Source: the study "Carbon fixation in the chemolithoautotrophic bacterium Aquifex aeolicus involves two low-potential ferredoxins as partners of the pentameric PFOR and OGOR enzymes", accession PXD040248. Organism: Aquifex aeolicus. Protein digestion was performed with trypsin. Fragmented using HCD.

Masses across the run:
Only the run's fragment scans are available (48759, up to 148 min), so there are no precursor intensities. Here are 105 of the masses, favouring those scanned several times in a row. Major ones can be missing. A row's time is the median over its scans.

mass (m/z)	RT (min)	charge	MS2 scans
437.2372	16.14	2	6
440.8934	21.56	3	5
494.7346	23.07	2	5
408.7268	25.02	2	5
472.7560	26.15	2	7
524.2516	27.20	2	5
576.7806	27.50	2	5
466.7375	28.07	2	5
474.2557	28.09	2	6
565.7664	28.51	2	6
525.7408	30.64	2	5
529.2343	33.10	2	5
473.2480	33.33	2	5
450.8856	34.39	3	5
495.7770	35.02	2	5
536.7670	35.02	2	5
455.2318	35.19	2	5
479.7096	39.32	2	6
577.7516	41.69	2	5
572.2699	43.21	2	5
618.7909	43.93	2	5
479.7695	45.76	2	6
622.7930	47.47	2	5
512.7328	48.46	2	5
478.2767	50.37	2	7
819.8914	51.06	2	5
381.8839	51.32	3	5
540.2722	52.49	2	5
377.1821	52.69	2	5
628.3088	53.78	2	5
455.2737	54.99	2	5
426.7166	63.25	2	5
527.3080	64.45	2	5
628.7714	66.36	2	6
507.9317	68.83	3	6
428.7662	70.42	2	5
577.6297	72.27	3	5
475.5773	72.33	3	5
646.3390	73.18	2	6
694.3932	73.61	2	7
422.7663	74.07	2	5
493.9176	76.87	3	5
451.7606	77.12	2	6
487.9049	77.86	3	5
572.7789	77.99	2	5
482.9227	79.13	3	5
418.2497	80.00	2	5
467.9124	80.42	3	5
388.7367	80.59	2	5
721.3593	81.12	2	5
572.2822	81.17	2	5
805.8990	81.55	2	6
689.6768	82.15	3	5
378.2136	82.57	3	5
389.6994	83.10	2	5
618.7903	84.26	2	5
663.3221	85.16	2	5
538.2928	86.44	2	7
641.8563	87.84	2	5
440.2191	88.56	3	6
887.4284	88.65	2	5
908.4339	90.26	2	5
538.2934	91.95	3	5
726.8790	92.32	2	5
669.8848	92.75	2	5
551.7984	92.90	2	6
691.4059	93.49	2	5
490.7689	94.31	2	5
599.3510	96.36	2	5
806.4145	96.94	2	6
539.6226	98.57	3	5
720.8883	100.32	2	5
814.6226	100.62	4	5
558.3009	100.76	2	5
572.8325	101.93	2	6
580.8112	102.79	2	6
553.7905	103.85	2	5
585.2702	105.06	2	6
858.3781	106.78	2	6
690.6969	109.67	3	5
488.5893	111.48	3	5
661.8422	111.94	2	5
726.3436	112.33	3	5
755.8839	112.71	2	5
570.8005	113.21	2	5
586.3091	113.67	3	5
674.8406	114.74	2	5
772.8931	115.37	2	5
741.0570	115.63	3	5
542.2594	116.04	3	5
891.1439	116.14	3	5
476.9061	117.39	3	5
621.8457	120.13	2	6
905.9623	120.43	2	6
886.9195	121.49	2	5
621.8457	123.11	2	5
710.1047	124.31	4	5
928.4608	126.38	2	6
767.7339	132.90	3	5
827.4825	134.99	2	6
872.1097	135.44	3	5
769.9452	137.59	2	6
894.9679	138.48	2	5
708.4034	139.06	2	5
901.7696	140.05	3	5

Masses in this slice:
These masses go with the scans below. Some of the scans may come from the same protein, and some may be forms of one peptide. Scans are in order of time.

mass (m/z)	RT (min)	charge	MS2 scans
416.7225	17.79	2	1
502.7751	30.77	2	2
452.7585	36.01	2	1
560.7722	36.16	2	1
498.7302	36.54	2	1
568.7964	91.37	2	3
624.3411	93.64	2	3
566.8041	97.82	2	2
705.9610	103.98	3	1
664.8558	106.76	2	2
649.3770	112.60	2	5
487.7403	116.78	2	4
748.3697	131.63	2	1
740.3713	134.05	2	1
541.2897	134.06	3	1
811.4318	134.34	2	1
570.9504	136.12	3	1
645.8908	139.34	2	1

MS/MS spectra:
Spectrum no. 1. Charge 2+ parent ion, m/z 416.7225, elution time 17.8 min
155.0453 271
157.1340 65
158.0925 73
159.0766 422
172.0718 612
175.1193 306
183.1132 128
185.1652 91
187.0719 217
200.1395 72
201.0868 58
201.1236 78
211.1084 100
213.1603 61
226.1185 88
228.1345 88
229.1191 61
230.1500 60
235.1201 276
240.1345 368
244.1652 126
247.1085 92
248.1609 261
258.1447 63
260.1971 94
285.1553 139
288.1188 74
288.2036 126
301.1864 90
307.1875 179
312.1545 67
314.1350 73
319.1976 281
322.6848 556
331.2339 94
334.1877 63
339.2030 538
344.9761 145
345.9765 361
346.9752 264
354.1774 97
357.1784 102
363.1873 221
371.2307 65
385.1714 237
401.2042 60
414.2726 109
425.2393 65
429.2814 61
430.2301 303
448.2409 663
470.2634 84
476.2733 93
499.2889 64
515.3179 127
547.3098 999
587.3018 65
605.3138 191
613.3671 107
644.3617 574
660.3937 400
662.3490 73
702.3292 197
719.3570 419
Suggested sequence: LNELSEK
Confidence: probable, 90%
Peak assignments: 200.1395 is a2 | 211.1084 is b2-NH3 | 228.1345 is b2 | 258.1447 is y2-H2O | 357.1784 is b3 | 363.1873 is y3 | 470.2634 is b4 | 476.2733 is y4 | 587.3018 is y5-H2O | 605.3138 is y5 | 702.3292 is y6-NH3 | 719.3570 is y6

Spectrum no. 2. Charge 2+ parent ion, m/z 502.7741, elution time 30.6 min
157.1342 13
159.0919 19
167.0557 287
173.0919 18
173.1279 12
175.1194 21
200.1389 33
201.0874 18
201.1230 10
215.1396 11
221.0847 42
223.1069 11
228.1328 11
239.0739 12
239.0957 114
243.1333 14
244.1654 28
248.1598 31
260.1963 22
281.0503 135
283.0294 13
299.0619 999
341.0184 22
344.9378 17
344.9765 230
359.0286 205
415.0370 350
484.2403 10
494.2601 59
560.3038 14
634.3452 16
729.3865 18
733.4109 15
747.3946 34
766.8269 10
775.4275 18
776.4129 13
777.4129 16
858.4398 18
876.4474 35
Suggested sequence: KEEALWTK
Confidence: probable, 90%
Peak assignments: 159.0919 is immonium W | 248.1598 is y2 | 494.2601 is precursor-NH3(2+) | 729.3865 is y6-H2O | 747.3946 is y6 | 858.4398 is b7 | 876.4474 is y7

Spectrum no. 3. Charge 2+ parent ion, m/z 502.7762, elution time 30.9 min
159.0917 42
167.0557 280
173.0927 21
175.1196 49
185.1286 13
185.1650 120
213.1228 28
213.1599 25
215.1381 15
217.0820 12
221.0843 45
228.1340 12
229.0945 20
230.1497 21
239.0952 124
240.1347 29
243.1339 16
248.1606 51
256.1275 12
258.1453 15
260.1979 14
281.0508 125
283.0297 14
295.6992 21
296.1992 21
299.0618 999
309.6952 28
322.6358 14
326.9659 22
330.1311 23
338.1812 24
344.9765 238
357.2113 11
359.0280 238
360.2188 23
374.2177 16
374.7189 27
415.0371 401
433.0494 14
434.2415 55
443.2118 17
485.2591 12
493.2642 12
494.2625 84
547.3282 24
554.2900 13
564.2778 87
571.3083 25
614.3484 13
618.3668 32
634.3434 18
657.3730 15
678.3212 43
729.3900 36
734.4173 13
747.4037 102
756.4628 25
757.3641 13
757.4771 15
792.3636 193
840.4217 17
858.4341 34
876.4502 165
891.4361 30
Same precursor as scan 2 and at about the same time. The peaks in common include that scan's b7, y2, y6 and y7.
Suggested sequence: KEEALWTK
Confidence: secure, 99%
Peak assignments: 159.0917 is immonium W | 230.1497 is a2 | 240.1347 is b2-H2O | 248.1606 is y2 | 258.1453 is b2 | 434.2415 is y3 | 494.2625 is precursor-NH3(2+) | 547.3282 is y4 | 554.2900 is b5-NH3 | 571.3083 is b5 | 618.3668 is y5 | 729.3900 is y6-H2O | 747.4037 is y6 | 840.4217 is b7-H2O | 858.4341 is b7 | 876.4502 is y7
Looks chimeric with: LVNNPEYR/2 at m/z 502.76, with 175.1196 is y1 | 213.1599 is b2 | 338.1812 is y2 | 564.2778 is y4 | 678.3212 is y5 | 792.3636 is y6 | 891.4361 is y7

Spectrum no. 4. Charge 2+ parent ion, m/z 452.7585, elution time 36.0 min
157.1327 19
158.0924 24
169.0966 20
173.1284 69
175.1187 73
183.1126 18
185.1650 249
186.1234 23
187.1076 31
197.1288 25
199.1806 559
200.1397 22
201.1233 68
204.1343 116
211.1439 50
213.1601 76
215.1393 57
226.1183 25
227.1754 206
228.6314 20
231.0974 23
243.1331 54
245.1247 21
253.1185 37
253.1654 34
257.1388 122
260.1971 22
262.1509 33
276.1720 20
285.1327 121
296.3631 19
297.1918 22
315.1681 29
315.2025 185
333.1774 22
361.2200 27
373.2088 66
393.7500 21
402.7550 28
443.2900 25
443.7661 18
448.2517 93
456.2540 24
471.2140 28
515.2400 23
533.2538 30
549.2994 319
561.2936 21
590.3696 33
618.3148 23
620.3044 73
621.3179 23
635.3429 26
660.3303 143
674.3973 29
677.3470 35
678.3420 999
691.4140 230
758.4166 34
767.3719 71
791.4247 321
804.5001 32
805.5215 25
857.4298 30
Suggested sequence: ILETSVSR
Confidence: secure, 99%
Peak assignments: 158.0924 is y1-NH3 | 169.0966 is internal SV-H2O | 175.1187 is y1 | 187.1076 is internal SV | 199.1806 is a2 | 215.1393 is internal LE-CO | 227.1754 is b2 | 231.0974 is internal ET | 243.1331 is internal LE | 245.1247 is y2-NH3 | 262.1509 is y2 | 361.2200 is y3 | 448.2517 is y4 | 549.2994 is y5 | 660.3303 is y6-H2O | 678.3420 is y6 | 791.4247 is y7

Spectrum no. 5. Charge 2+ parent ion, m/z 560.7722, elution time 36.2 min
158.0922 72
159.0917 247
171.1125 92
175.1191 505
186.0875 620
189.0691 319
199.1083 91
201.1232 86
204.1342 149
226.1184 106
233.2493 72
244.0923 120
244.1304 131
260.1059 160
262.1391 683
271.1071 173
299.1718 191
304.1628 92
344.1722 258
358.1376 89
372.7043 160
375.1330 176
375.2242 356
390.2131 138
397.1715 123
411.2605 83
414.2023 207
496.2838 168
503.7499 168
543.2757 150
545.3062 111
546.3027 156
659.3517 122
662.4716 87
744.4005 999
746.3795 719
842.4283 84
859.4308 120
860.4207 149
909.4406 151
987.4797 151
Suggested sequence: NPYSNQIER
Confidence: secure, 99%
Peak assignments: 158.0922 is y1-NH3 | 175.1191 is y1 | 304.1628 is y2 | 358.1376 is b3-NH3 | 503.7499 is y8(2+) | 545.3062 is y4 | 659.3517 is y5 | 746.3795 is y6 | 909.4406 is y7

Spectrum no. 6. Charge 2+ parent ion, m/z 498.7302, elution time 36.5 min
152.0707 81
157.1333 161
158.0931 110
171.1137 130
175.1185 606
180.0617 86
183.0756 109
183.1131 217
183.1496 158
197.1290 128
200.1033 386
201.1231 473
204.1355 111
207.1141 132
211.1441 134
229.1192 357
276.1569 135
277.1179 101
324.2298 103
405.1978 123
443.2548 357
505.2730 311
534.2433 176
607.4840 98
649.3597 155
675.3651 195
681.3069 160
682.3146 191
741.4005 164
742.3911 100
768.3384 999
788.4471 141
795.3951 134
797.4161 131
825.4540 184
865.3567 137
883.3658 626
Suggested sequence: LDSFEEEK
Confidence: secure, 99%
Peak assignments: 201.1231 is a2 | 229.1192 is b2 | 276.1569 is y2 | 405.1978 is y3 | 534.2433 is y4 | 681.3069 is y5 | 768.3384 is y6 | 865.3567 is y7-H2O | 883.3658 is y7

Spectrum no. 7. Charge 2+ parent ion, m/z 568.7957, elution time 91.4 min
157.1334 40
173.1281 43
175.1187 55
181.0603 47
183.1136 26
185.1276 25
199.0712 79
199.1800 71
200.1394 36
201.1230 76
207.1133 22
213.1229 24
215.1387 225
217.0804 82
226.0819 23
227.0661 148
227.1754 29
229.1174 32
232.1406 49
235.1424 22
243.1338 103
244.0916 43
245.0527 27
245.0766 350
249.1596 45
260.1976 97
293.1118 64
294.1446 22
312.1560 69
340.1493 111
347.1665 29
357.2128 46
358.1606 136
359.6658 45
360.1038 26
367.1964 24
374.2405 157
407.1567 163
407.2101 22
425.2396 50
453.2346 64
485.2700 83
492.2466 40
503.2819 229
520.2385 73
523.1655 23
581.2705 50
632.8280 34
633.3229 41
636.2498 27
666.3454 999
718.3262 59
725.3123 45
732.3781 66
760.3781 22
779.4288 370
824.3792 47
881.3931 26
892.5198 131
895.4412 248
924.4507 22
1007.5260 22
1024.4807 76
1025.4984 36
Suggested sequence: EDLLYENLK
Confidence: secure, 99%
Peak assignments: 199.1800 is internal LL-CO | 201.1230 is internal DL-CO | 217.0804 is a2 | 226.0819 is internal EN-H2O | 227.0661 is b2-H2O | 227.1754 is internal LL | 229.1174 is internal DL | 244.0916 is internal EN | 245.0766 is b2 | 260.1976 is y2 | 293.1118 is internal YE | 340.1493 is b3-H2O | 357.2128 is y3-NH3 | 358.1606 is b3 | 374.2405 is y3 | 407.1567 is internal YEN | 453.2346 is b4-H2O | 485.2700 is y4-H2O | 503.2819 is y4 | 520.2385 is internal LYEN | 666.3454 is y5 | 779.4288 is y6 | 892.5198 is y7

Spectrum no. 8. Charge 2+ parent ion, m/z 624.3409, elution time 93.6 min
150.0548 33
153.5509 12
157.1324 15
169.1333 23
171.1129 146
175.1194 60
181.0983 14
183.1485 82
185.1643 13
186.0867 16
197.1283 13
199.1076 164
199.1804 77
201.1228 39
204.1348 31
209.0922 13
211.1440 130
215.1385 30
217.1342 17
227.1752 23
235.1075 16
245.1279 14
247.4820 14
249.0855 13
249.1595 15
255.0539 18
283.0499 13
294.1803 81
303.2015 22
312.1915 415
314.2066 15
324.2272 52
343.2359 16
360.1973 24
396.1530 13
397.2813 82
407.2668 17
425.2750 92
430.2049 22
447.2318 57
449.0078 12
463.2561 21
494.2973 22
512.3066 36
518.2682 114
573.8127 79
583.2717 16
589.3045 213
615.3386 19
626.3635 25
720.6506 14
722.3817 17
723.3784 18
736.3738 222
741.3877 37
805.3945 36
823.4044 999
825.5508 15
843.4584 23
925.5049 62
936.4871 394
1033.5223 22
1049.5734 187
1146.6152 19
Suggested sequence: TPLISFAASGGAR
Confidence: secure, 99%
Peak assignments: 171.1129 is a2 | 175.1194 is y1 | 181.0983 is b2-H2O | 183.1485 is internal PL-CO | 186.0867 is internal GGA | 199.1076 is b2 | 199.1804 is internal LI-CO | 201.1228 is internal IS | 211.1440 is internal PL | 227.1752 is internal LI | 235.1075 is internal SF | 294.1803 is b3-H2O | 312.1915 is b3 | 314.2066 is internal LIS | 324.2272 is internal PLI | 360.1973 is y4 | 397.2813 is a4 | 407.2668 is b4-H2O | 425.2750 is b4 | 430.2049 is y5-NH3 | 447.2318 is y5 | 494.2973 is b5-H2O | 512.3066 is b5 | 518.2682 is y6 | 573.8127 is y12(2+) | 589.3045 is y7 | 615.3386 is precursor-H2O(2+) | 736.3738 is y8 | 805.3945 is y9-H2O | 823.4044 is y9 | 936.4871 is y10 | 1049.5734 is y11 | 1146.6152 is y12

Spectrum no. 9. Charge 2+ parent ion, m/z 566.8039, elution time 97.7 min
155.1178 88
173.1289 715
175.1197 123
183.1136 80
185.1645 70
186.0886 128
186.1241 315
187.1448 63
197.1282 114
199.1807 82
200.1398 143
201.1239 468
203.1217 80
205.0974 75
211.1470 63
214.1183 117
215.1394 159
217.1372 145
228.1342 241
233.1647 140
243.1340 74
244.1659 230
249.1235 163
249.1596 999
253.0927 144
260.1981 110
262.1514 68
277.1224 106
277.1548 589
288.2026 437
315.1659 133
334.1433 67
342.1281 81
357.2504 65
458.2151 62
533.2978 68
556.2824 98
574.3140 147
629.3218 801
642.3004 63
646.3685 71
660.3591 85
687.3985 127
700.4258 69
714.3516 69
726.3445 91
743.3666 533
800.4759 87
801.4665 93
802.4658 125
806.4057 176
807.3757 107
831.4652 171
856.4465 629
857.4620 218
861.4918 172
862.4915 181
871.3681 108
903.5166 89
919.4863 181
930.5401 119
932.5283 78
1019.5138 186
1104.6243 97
Suggested sequence: LYINPEDLR
Confidence: secure, 99%
Peak assignments: 175.1197 is y1 | 249.1596 is a2 | 277.1548 is b2 | 288.2026 is y2 | 315.1659 is y5(2+) | 342.1281 is internal PED | 629.3218 is y5 | 726.3445 is y6-NH3 | 743.3666 is y6 | 856.4465 is y7 | 1019.5138 is y8

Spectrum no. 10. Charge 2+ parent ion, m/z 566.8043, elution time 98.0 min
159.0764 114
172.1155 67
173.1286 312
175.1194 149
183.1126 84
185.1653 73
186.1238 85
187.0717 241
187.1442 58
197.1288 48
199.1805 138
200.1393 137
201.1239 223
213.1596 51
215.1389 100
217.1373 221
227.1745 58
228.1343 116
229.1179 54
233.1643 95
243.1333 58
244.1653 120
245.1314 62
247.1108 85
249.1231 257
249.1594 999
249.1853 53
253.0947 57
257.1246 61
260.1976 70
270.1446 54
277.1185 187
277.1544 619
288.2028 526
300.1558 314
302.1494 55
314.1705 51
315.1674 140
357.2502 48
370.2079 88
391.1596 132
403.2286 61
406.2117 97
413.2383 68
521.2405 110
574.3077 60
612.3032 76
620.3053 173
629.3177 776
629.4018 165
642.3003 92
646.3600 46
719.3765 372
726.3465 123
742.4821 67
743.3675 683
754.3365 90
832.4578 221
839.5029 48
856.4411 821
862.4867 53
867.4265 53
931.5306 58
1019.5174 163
Same precursor as scan 9 and at about the same time. The peaks in common include scan 9's b2, y1, y2, y5, y5(2+), y6, y7 and y8.
Suggested sequence: LYINPEDLR
Confidence: secure, 99%
Peak assignments: 175.1194 is y1 | 200.1393 is internal IN-CO | 201.1239 is internal DL-CO | 228.1343 is internal IN | 229.1179 is internal DL | 249.1594 is a2 | 277.1544 is b2 | 288.2028 is y2 | 315.1674 is y5(2+) | 403.2286 is y3 | 612.3032 is y5-NH3 | 629.3177 is y5 | 726.3465 is y6-NH3 | 743.3675 is y6 | 856.4411 is y7 | 1019.5174 is y8
Looks chimeric with: DALIVVDMQK/2 at m/z 566.31, with 187.0717 is b2 | 300.1558 is b3 | 406.2117 is y3 | 413.2383 is b4 | 521.2405 is y4 | 620.3053 is y5 | 719.3765 is y6 | 832.4578 is y7

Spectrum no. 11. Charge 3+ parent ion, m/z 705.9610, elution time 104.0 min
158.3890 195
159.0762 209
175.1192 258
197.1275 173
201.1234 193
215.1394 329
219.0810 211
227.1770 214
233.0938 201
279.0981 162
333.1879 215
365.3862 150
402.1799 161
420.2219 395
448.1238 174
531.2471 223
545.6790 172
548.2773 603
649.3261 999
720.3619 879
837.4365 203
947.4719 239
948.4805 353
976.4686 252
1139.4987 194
Suggested sequence: unassigned

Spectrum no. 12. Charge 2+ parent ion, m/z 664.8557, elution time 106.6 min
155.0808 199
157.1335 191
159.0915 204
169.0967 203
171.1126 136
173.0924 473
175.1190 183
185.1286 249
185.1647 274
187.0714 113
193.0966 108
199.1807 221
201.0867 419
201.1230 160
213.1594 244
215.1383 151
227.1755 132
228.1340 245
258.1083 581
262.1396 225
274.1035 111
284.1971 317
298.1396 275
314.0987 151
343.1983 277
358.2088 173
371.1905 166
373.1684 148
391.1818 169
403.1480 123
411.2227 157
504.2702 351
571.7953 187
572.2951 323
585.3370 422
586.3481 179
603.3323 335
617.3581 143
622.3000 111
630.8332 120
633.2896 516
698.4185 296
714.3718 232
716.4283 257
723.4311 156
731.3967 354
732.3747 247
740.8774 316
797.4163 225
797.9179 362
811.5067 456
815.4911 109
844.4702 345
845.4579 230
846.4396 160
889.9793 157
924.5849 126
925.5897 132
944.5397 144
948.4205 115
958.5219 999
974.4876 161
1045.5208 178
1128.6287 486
Suggested sequence: AEGINLQVLEDK
Confidence: secure, 99%
Peak assignments: 173.0924 is a2 | 201.0867 is b2 | 258.1083 is b3 | 262.1396 is y2 | 343.1983 is a4 | 371.1905 is b4 | 373.1684 is y3-H2O | 391.1818 is y3 | 504.2702 is y4 | 603.3323 is y5 | 714.3718 is y6-NH3 | 731.3967 is y6 | 844.4702 is y7 | 958.5219 is y8 | 1128.6287 is y10

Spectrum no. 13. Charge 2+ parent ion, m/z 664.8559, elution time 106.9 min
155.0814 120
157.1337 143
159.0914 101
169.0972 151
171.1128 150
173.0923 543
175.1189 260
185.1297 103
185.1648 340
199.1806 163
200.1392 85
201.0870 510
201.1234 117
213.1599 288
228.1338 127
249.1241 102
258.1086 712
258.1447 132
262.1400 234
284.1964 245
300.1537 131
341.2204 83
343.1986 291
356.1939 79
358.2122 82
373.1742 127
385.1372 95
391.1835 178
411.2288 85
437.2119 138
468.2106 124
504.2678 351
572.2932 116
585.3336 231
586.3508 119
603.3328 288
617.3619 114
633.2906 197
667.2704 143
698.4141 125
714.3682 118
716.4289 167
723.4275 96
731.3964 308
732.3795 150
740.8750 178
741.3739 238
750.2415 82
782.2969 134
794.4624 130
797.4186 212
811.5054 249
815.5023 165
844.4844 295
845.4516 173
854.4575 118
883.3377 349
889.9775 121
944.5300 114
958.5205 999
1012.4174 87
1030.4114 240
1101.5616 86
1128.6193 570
Same precursor as scan 12 and at about the same time. Recurring here: scan 12's y2, y3, y4, y5, y6, y7, y8 and y10.
Suggested sequence: AEGINLQVLEDK
Confidence: secure, 99%
Peak assignments: 171.1128 is internal GI | 173.0923 is a2 | 185.1648 is internal VL-CO | 200.1392 is internal IN-CO | 201.0870 is b2 | 213.1599 is internal VL | 228.1338 is internal IN | 258.1086 is b3 | 262.1400 is y2 | 300.1537 is internal EGI | 341.2204 is internal INL | 356.1939 is internal NLQ | 373.1742 is y3-H2O | 391.1835 is y3 | 468.2106 is b5-NH3 | 504.2678 is y4 | 585.3336 is y5-H2O | 603.3328 is y5 | 714.3682 is y6-NH3 | 731.3964 is y6 | 844.4844 is y7 | 958.5205 is y8 | 1128.6193 is y10

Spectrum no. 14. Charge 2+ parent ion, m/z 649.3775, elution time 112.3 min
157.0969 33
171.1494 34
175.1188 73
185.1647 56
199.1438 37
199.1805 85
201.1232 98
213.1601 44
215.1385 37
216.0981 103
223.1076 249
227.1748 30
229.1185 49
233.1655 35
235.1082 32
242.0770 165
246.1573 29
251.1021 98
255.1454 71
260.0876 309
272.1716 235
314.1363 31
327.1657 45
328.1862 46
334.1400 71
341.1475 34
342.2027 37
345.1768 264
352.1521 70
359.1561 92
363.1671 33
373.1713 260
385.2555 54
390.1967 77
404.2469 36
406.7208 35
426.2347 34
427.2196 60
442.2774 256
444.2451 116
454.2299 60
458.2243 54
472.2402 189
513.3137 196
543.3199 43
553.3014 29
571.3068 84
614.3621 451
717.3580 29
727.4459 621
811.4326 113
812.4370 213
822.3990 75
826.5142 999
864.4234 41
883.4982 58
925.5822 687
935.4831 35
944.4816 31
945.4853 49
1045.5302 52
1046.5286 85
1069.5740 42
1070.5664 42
Suggested sequence: GSDIVVITAGIPR
Confidence: secure, 99%
Peak assignments: 171.1494 is internal VV-CO | 175.1188 is y1 | 185.1647 is internal IV-CO | 199.1438 is internal VV | 201.1232 is internal DI-CO | 213.1601 is internal IV | 215.1385 is internal IT | 229.1185 is internal DI | 242.0770 is b3-H2O | 255.1454 is y2-NH3 | 260.0876 is b3 | 272.1716 is y2 | 328.1862 is internal DIV | 345.1768 is a4 | 373.1713 is b4 | 385.2555 is y3 | 442.2774 is y4 | 444.2451 is a5 | 454.2299 is b5-H2O | 472.2402 is b5 | 513.3137 is y5 | 553.3014 is b6-H2O | 571.3068 is b6 | 614.3621 is y6 | 727.4459 is y7 | 826.5142 is y8 | 925.5822 is y9

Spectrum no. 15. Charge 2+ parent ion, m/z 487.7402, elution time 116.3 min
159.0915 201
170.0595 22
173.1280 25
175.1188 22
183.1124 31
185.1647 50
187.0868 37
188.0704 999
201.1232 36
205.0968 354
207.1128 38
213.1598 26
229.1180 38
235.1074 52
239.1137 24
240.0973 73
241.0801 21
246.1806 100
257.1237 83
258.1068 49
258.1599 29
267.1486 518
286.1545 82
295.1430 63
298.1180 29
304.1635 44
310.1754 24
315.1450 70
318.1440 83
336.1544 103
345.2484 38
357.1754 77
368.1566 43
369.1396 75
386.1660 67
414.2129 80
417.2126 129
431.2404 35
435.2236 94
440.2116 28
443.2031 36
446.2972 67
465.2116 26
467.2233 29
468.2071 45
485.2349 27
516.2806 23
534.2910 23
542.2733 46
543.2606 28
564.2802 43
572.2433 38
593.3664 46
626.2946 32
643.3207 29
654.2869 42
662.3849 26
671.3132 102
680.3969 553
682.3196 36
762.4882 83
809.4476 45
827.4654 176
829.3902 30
Suggested sequence: none found
Seems to contain ions of: FFSFTVVK/2 at m/z 487.77, with 246.1806 is y2 | 295.1430 is b2 | 345.2484 is y3 | 446.2972 is y4 | 593.3664 is y5 | 680.3969 is y6 | 827.4654 is y7

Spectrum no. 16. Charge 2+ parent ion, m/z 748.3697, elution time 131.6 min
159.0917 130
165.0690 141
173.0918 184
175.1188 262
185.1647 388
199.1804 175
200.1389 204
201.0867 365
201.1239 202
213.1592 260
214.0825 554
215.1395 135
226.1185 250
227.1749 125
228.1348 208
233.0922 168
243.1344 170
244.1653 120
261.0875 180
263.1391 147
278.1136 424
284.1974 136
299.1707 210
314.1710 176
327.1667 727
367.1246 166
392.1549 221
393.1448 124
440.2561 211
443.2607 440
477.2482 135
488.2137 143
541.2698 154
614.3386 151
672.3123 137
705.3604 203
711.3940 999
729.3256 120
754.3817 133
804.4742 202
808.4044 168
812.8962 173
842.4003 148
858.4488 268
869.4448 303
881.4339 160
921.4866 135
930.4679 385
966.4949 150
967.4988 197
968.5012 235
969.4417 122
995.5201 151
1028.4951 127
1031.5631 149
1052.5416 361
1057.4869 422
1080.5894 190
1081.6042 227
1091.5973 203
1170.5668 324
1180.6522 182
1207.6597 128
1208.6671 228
Suggested sequence: M[Oxidation]QEGILSLMQMAK
Confidence: probable, 90%
Peak assignments: 200.1389 is y2-H2O | 201.1239 is y2-NH3 | 477.2482 is y4 | 808.4044 is y7 | 921.4866 is y8 | 1091.5973 is y10

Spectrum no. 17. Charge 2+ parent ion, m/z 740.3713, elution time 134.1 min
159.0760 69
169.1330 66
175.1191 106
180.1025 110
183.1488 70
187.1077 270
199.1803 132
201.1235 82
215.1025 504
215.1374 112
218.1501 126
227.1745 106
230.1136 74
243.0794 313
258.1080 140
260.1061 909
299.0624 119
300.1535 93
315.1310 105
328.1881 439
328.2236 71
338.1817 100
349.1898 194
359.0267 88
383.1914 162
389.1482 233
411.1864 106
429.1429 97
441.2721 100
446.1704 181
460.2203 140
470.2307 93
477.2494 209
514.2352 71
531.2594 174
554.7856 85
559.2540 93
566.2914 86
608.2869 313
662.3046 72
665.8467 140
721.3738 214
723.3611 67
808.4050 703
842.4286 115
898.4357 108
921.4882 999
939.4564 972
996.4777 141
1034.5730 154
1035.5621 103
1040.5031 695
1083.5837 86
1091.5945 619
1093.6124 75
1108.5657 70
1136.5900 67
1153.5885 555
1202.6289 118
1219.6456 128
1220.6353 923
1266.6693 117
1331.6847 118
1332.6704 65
Compared with scan 16, the neutral mass is about 16.00 Da lighter. Shared peaks include that scan's y4, y7, y8 and y10.
Suggested sequence: MQEGILSLMQMAK
Confidence: secure, 99%
Peak assignments: 199.1803 is internal IL-CO | 201.1235 is y2-NH3 | 218.1501 is y2 | 227.1745 is internal IL | 230.1136 is internal QE-CO | 243.0794 is b2-NH3 | 258.1080 is internal QE | 260.1061 is b2 | 300.1535 is internal EGI | 315.1310 is internal QEG | 349.1898 is y3 | 389.1482 is b3 | 429.1429 is b4-NH3 | 446.1704 is b4 | 460.2203 is y4-NH3 | 477.2494 is y4 | 531.2594 is a5 | 559.2540 is b5 | 608.2869 is y5 | 665.8467 is y12-H2O(2+) | 721.3738 is y6 | 808.4050 is y7 | 921.4882 is y8 | 1034.5730 is y9 | 1091.5945 is y10 | 1202.6289 is y11-H2O | 1220.6353 is y11
Looks chimeric with: DVIITPFEVEYR/2 at m/z 740.89, with 175.1191 is y1 | 215.1025 is b2 | 328.1881 is b3 | 338.1817 is y2 | 441.2721 is b4 | 566.2914 is y4 | 939.4564 is y7 | 1040.5031 is y8 | 1153.5885 is y9 | 1266.6693 is y10

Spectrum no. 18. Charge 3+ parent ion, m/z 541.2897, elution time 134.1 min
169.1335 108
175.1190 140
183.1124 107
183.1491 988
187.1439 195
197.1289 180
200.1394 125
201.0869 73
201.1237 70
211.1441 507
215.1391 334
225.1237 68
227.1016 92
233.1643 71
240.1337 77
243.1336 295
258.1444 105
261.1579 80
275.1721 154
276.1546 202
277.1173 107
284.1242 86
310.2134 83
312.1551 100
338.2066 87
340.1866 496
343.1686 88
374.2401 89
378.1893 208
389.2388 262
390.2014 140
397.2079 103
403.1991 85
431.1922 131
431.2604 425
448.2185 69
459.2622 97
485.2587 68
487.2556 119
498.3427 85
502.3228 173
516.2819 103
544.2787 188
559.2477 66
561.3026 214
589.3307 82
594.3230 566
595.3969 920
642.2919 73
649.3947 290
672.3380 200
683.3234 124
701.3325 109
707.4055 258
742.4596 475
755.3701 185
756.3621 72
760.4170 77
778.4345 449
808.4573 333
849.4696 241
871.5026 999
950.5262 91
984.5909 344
Suggested sequence: LPEGFQTAEFLLEK
Confidence: secure, 99%
Peak assignments: 183.1491 is a2 | 211.1441 is b2 | 258.1444 is y2-H2O | 276.1546 is y2 | 284.1242 is internal PEG | 340.1866 is b3 | 389.2388 is y3 | 390.2014 is internal EFL | 397.2079 is b4 | 431.1922 is internal PEGF | 448.2185 is internal FQTA | 502.3228 is y4 | 516.2819 is a5 | 544.2787 is b5 | 559.2477 is internal PEGFQ | 649.3947 is y5 | 672.3380 is b6 | 755.3701 is b7-H2O | 756.3621 is b7-NH3 | 760.4170 is y6-H2O | 778.4345 is y6 | 849.4696 is y7 | 950.5262 is y8

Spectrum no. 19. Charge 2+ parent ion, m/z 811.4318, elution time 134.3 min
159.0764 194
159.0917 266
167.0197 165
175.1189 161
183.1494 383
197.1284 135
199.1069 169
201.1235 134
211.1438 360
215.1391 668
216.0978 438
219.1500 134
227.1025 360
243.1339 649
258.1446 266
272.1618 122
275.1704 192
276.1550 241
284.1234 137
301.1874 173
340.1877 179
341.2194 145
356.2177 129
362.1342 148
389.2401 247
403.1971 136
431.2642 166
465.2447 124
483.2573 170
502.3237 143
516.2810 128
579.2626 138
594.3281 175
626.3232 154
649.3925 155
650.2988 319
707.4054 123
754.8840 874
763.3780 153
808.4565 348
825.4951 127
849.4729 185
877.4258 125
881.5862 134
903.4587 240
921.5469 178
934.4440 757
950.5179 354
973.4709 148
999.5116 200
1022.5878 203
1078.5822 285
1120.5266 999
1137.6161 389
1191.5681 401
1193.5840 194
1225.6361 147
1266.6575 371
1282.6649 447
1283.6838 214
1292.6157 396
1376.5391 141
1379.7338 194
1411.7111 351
The same neutral mass as scan 18, in a different charge state and at about the same time. Recurring here: that scan's b2, b3, y2, y3, y4, y5, y7 and y8.
Suggested sequence: LPEGFQTAEFLLEK
Confidence: probable, 90%
Peak assignments: 183.1494 is a2 | 211.1438 is b2 | 258.1446 is y2-H2O | 276.1550 is y2 | 284.1234 is internal PEG | 340.1877 is b3 | 356.2177 is internal LLE | 389.2401 is y3 | 502.3237 is y4 | 649.3925 is y5 | 754.8840 is y13(2+) | 849.4729 is y7 | 950.5179 is y8 | 973.4709 is b9 | 1078.5822 is y9 | 1120.5266 is b10 | 1225.6361 is y10 | 1282.6649 is y11 | 1411.7111 is y12

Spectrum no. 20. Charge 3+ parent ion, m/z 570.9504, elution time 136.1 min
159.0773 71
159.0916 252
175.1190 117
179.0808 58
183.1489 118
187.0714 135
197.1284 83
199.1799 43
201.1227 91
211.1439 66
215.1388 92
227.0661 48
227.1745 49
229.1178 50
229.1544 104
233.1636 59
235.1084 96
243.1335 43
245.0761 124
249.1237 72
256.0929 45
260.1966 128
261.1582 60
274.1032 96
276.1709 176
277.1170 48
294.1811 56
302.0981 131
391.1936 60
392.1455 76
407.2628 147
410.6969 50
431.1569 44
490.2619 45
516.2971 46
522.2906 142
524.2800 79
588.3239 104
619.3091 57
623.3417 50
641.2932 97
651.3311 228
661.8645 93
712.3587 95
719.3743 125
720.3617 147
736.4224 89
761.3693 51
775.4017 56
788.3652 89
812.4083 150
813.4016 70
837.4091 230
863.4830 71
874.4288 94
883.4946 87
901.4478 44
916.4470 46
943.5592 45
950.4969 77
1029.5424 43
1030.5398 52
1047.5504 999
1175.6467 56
Suggested sequence: SGEDFKPLWEDFLK
Confidence: secure, 99%
Peak assignments: 159.0773 is internal GE-CO | 159.0916 is immonium W | 183.1489 is internal PL-CO | 187.0714 is internal GE | 211.1439 is internal PL | 227.0661 is internal ED-H2O | 233.1636 is internal FL-CO | 245.0761 is internal ED | 256.0929 is b3-H2O | 260.1966 is y2 | 261.1582 is internal FL | 274.1032 is b3 | 276.1709 is internal FK | 302.0981 is internal GED | 392.1455 is internal EDF | 407.2628 is y3 | 410.6969 is y6-NH3(2+) | 431.1569 is internal WED | 522.2906 is y4 | 524.2800 is y8(2+) | 588.3239 is y9(2+) | 641.2932 is internal PLWED | 651.3311 is y5 | 661.8645 is y10(2+) | 719.3743 is y11(2+) | 788.3652 is internal PLWEDF | 812.4083 is y13(2+) | 837.4091 is y6 | 874.4288 is b8 | 950.4969 is y7 | 1029.5424 is y8-H2O | 1030.5398 is y8-H2O M+1 | 1047.5504 is y8 | 1175.6467 is y9

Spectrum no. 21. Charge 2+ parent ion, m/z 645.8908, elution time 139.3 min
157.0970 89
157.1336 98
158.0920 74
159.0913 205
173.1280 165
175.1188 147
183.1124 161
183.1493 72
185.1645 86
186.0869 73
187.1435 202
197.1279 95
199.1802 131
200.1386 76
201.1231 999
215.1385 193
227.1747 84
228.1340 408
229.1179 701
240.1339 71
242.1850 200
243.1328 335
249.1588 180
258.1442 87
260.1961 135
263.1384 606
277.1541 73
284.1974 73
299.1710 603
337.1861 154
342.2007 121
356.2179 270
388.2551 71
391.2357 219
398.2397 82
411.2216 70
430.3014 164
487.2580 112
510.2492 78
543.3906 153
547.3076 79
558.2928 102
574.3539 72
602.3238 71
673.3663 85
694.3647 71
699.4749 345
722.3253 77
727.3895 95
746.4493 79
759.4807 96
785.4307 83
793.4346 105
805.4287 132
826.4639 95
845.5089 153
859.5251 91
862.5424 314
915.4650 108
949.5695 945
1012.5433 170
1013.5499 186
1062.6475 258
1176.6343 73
Suggested sequence: DLISYGVIGLIK
Confidence: probable, 90%
Peak assignments: 201.1231 is a2 | 229.1179 is b2 | 242.1850 is y2-H2O | 260.1961 is y2 | 284.1974 is internal IGL | 342.2007 is b3 | 411.2216 is b4-H2O | 430.3014 is y4 | 543.3906 is y5 | 699.4749 is y7 | 845.5089 is y8-NH3 | 862.5424 is y8 | 949.5695 is y9 | 1062.6475 is y10

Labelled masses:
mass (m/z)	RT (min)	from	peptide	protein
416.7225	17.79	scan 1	LNELSEK	Flagellar assembly protein FliH/Type III secretion system HrpE domain-containing protein (O67532)
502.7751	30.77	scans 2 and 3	KEEALWTK	accD
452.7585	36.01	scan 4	ILETSVSR	fliA
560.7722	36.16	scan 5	NPYSNQIER	fliA
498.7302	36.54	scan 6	LDSFEEEK	Flagellar assembly protein FliH/Type III secretion system HrpE domain-containing protein (O67532)
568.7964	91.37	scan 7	EDLLYENLK	mdh2
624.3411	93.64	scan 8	TPLISFAASGGAR	accD
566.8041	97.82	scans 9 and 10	LYINPEDLR	Flagellar assembly protein FliH/Type III secretion system HrpE domain-containing protein (O67532)
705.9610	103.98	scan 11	not assigned	-
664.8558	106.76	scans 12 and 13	AEGINLQVLEDK	Flagellar assembly protein FliH/Type III secretion system HrpE domain-containing protein (O67532)
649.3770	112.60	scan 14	GSDIVVITAGIPR	mdh2
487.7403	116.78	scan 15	not assigned	-
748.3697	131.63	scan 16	M[Oxidation]QEGILSLMQMAK	accD
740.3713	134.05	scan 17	MQEGILSLMQMAK	accD
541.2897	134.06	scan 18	LPEGFQTAEFLLEK	accD
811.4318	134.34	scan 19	LPEGFQTAEFLLEK	accD
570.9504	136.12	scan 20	SGEDFKPLWEDFLK	Flagellar assembly protein FliH/Type III secretion system HrpE domain-containing protein (O67532)
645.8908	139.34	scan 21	DLISYGVIGLIK	fliA

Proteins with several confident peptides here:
- Scans 1, 6, 9, 10, 12, 13 and 20: 5 peptides of Flagellar assembly protein FliH/Type III secretion system HrpE domain-containing protein (aq_1596, O67532). These scans cover residues 2-15, 53-60, 81-87, 154-162 and 177-188 of its 227 residues.
- Scans 2, 3, 8, 16, 17, 18 and 19: 4 peptides of Acetyl-coenzyme A carboxylase carboxyl transferase subunit beta (accD, O66754). These scans cover residues 13-20, 148-173 and 235-248 of its 276 residues.
- Scans 4, 5 and 21: 3 peptides of RNA polymerase sigma factor FliA (fliA, O67268). These scans cover residues 3-11, 41-52 and 209-216 of its 236 residues.
- Scans 7 and 14: 2 peptides of Malate dehydrogenase 2 (mdh2, O67581). These scans cover residues 88-100 and 107-115 of its 334 residues.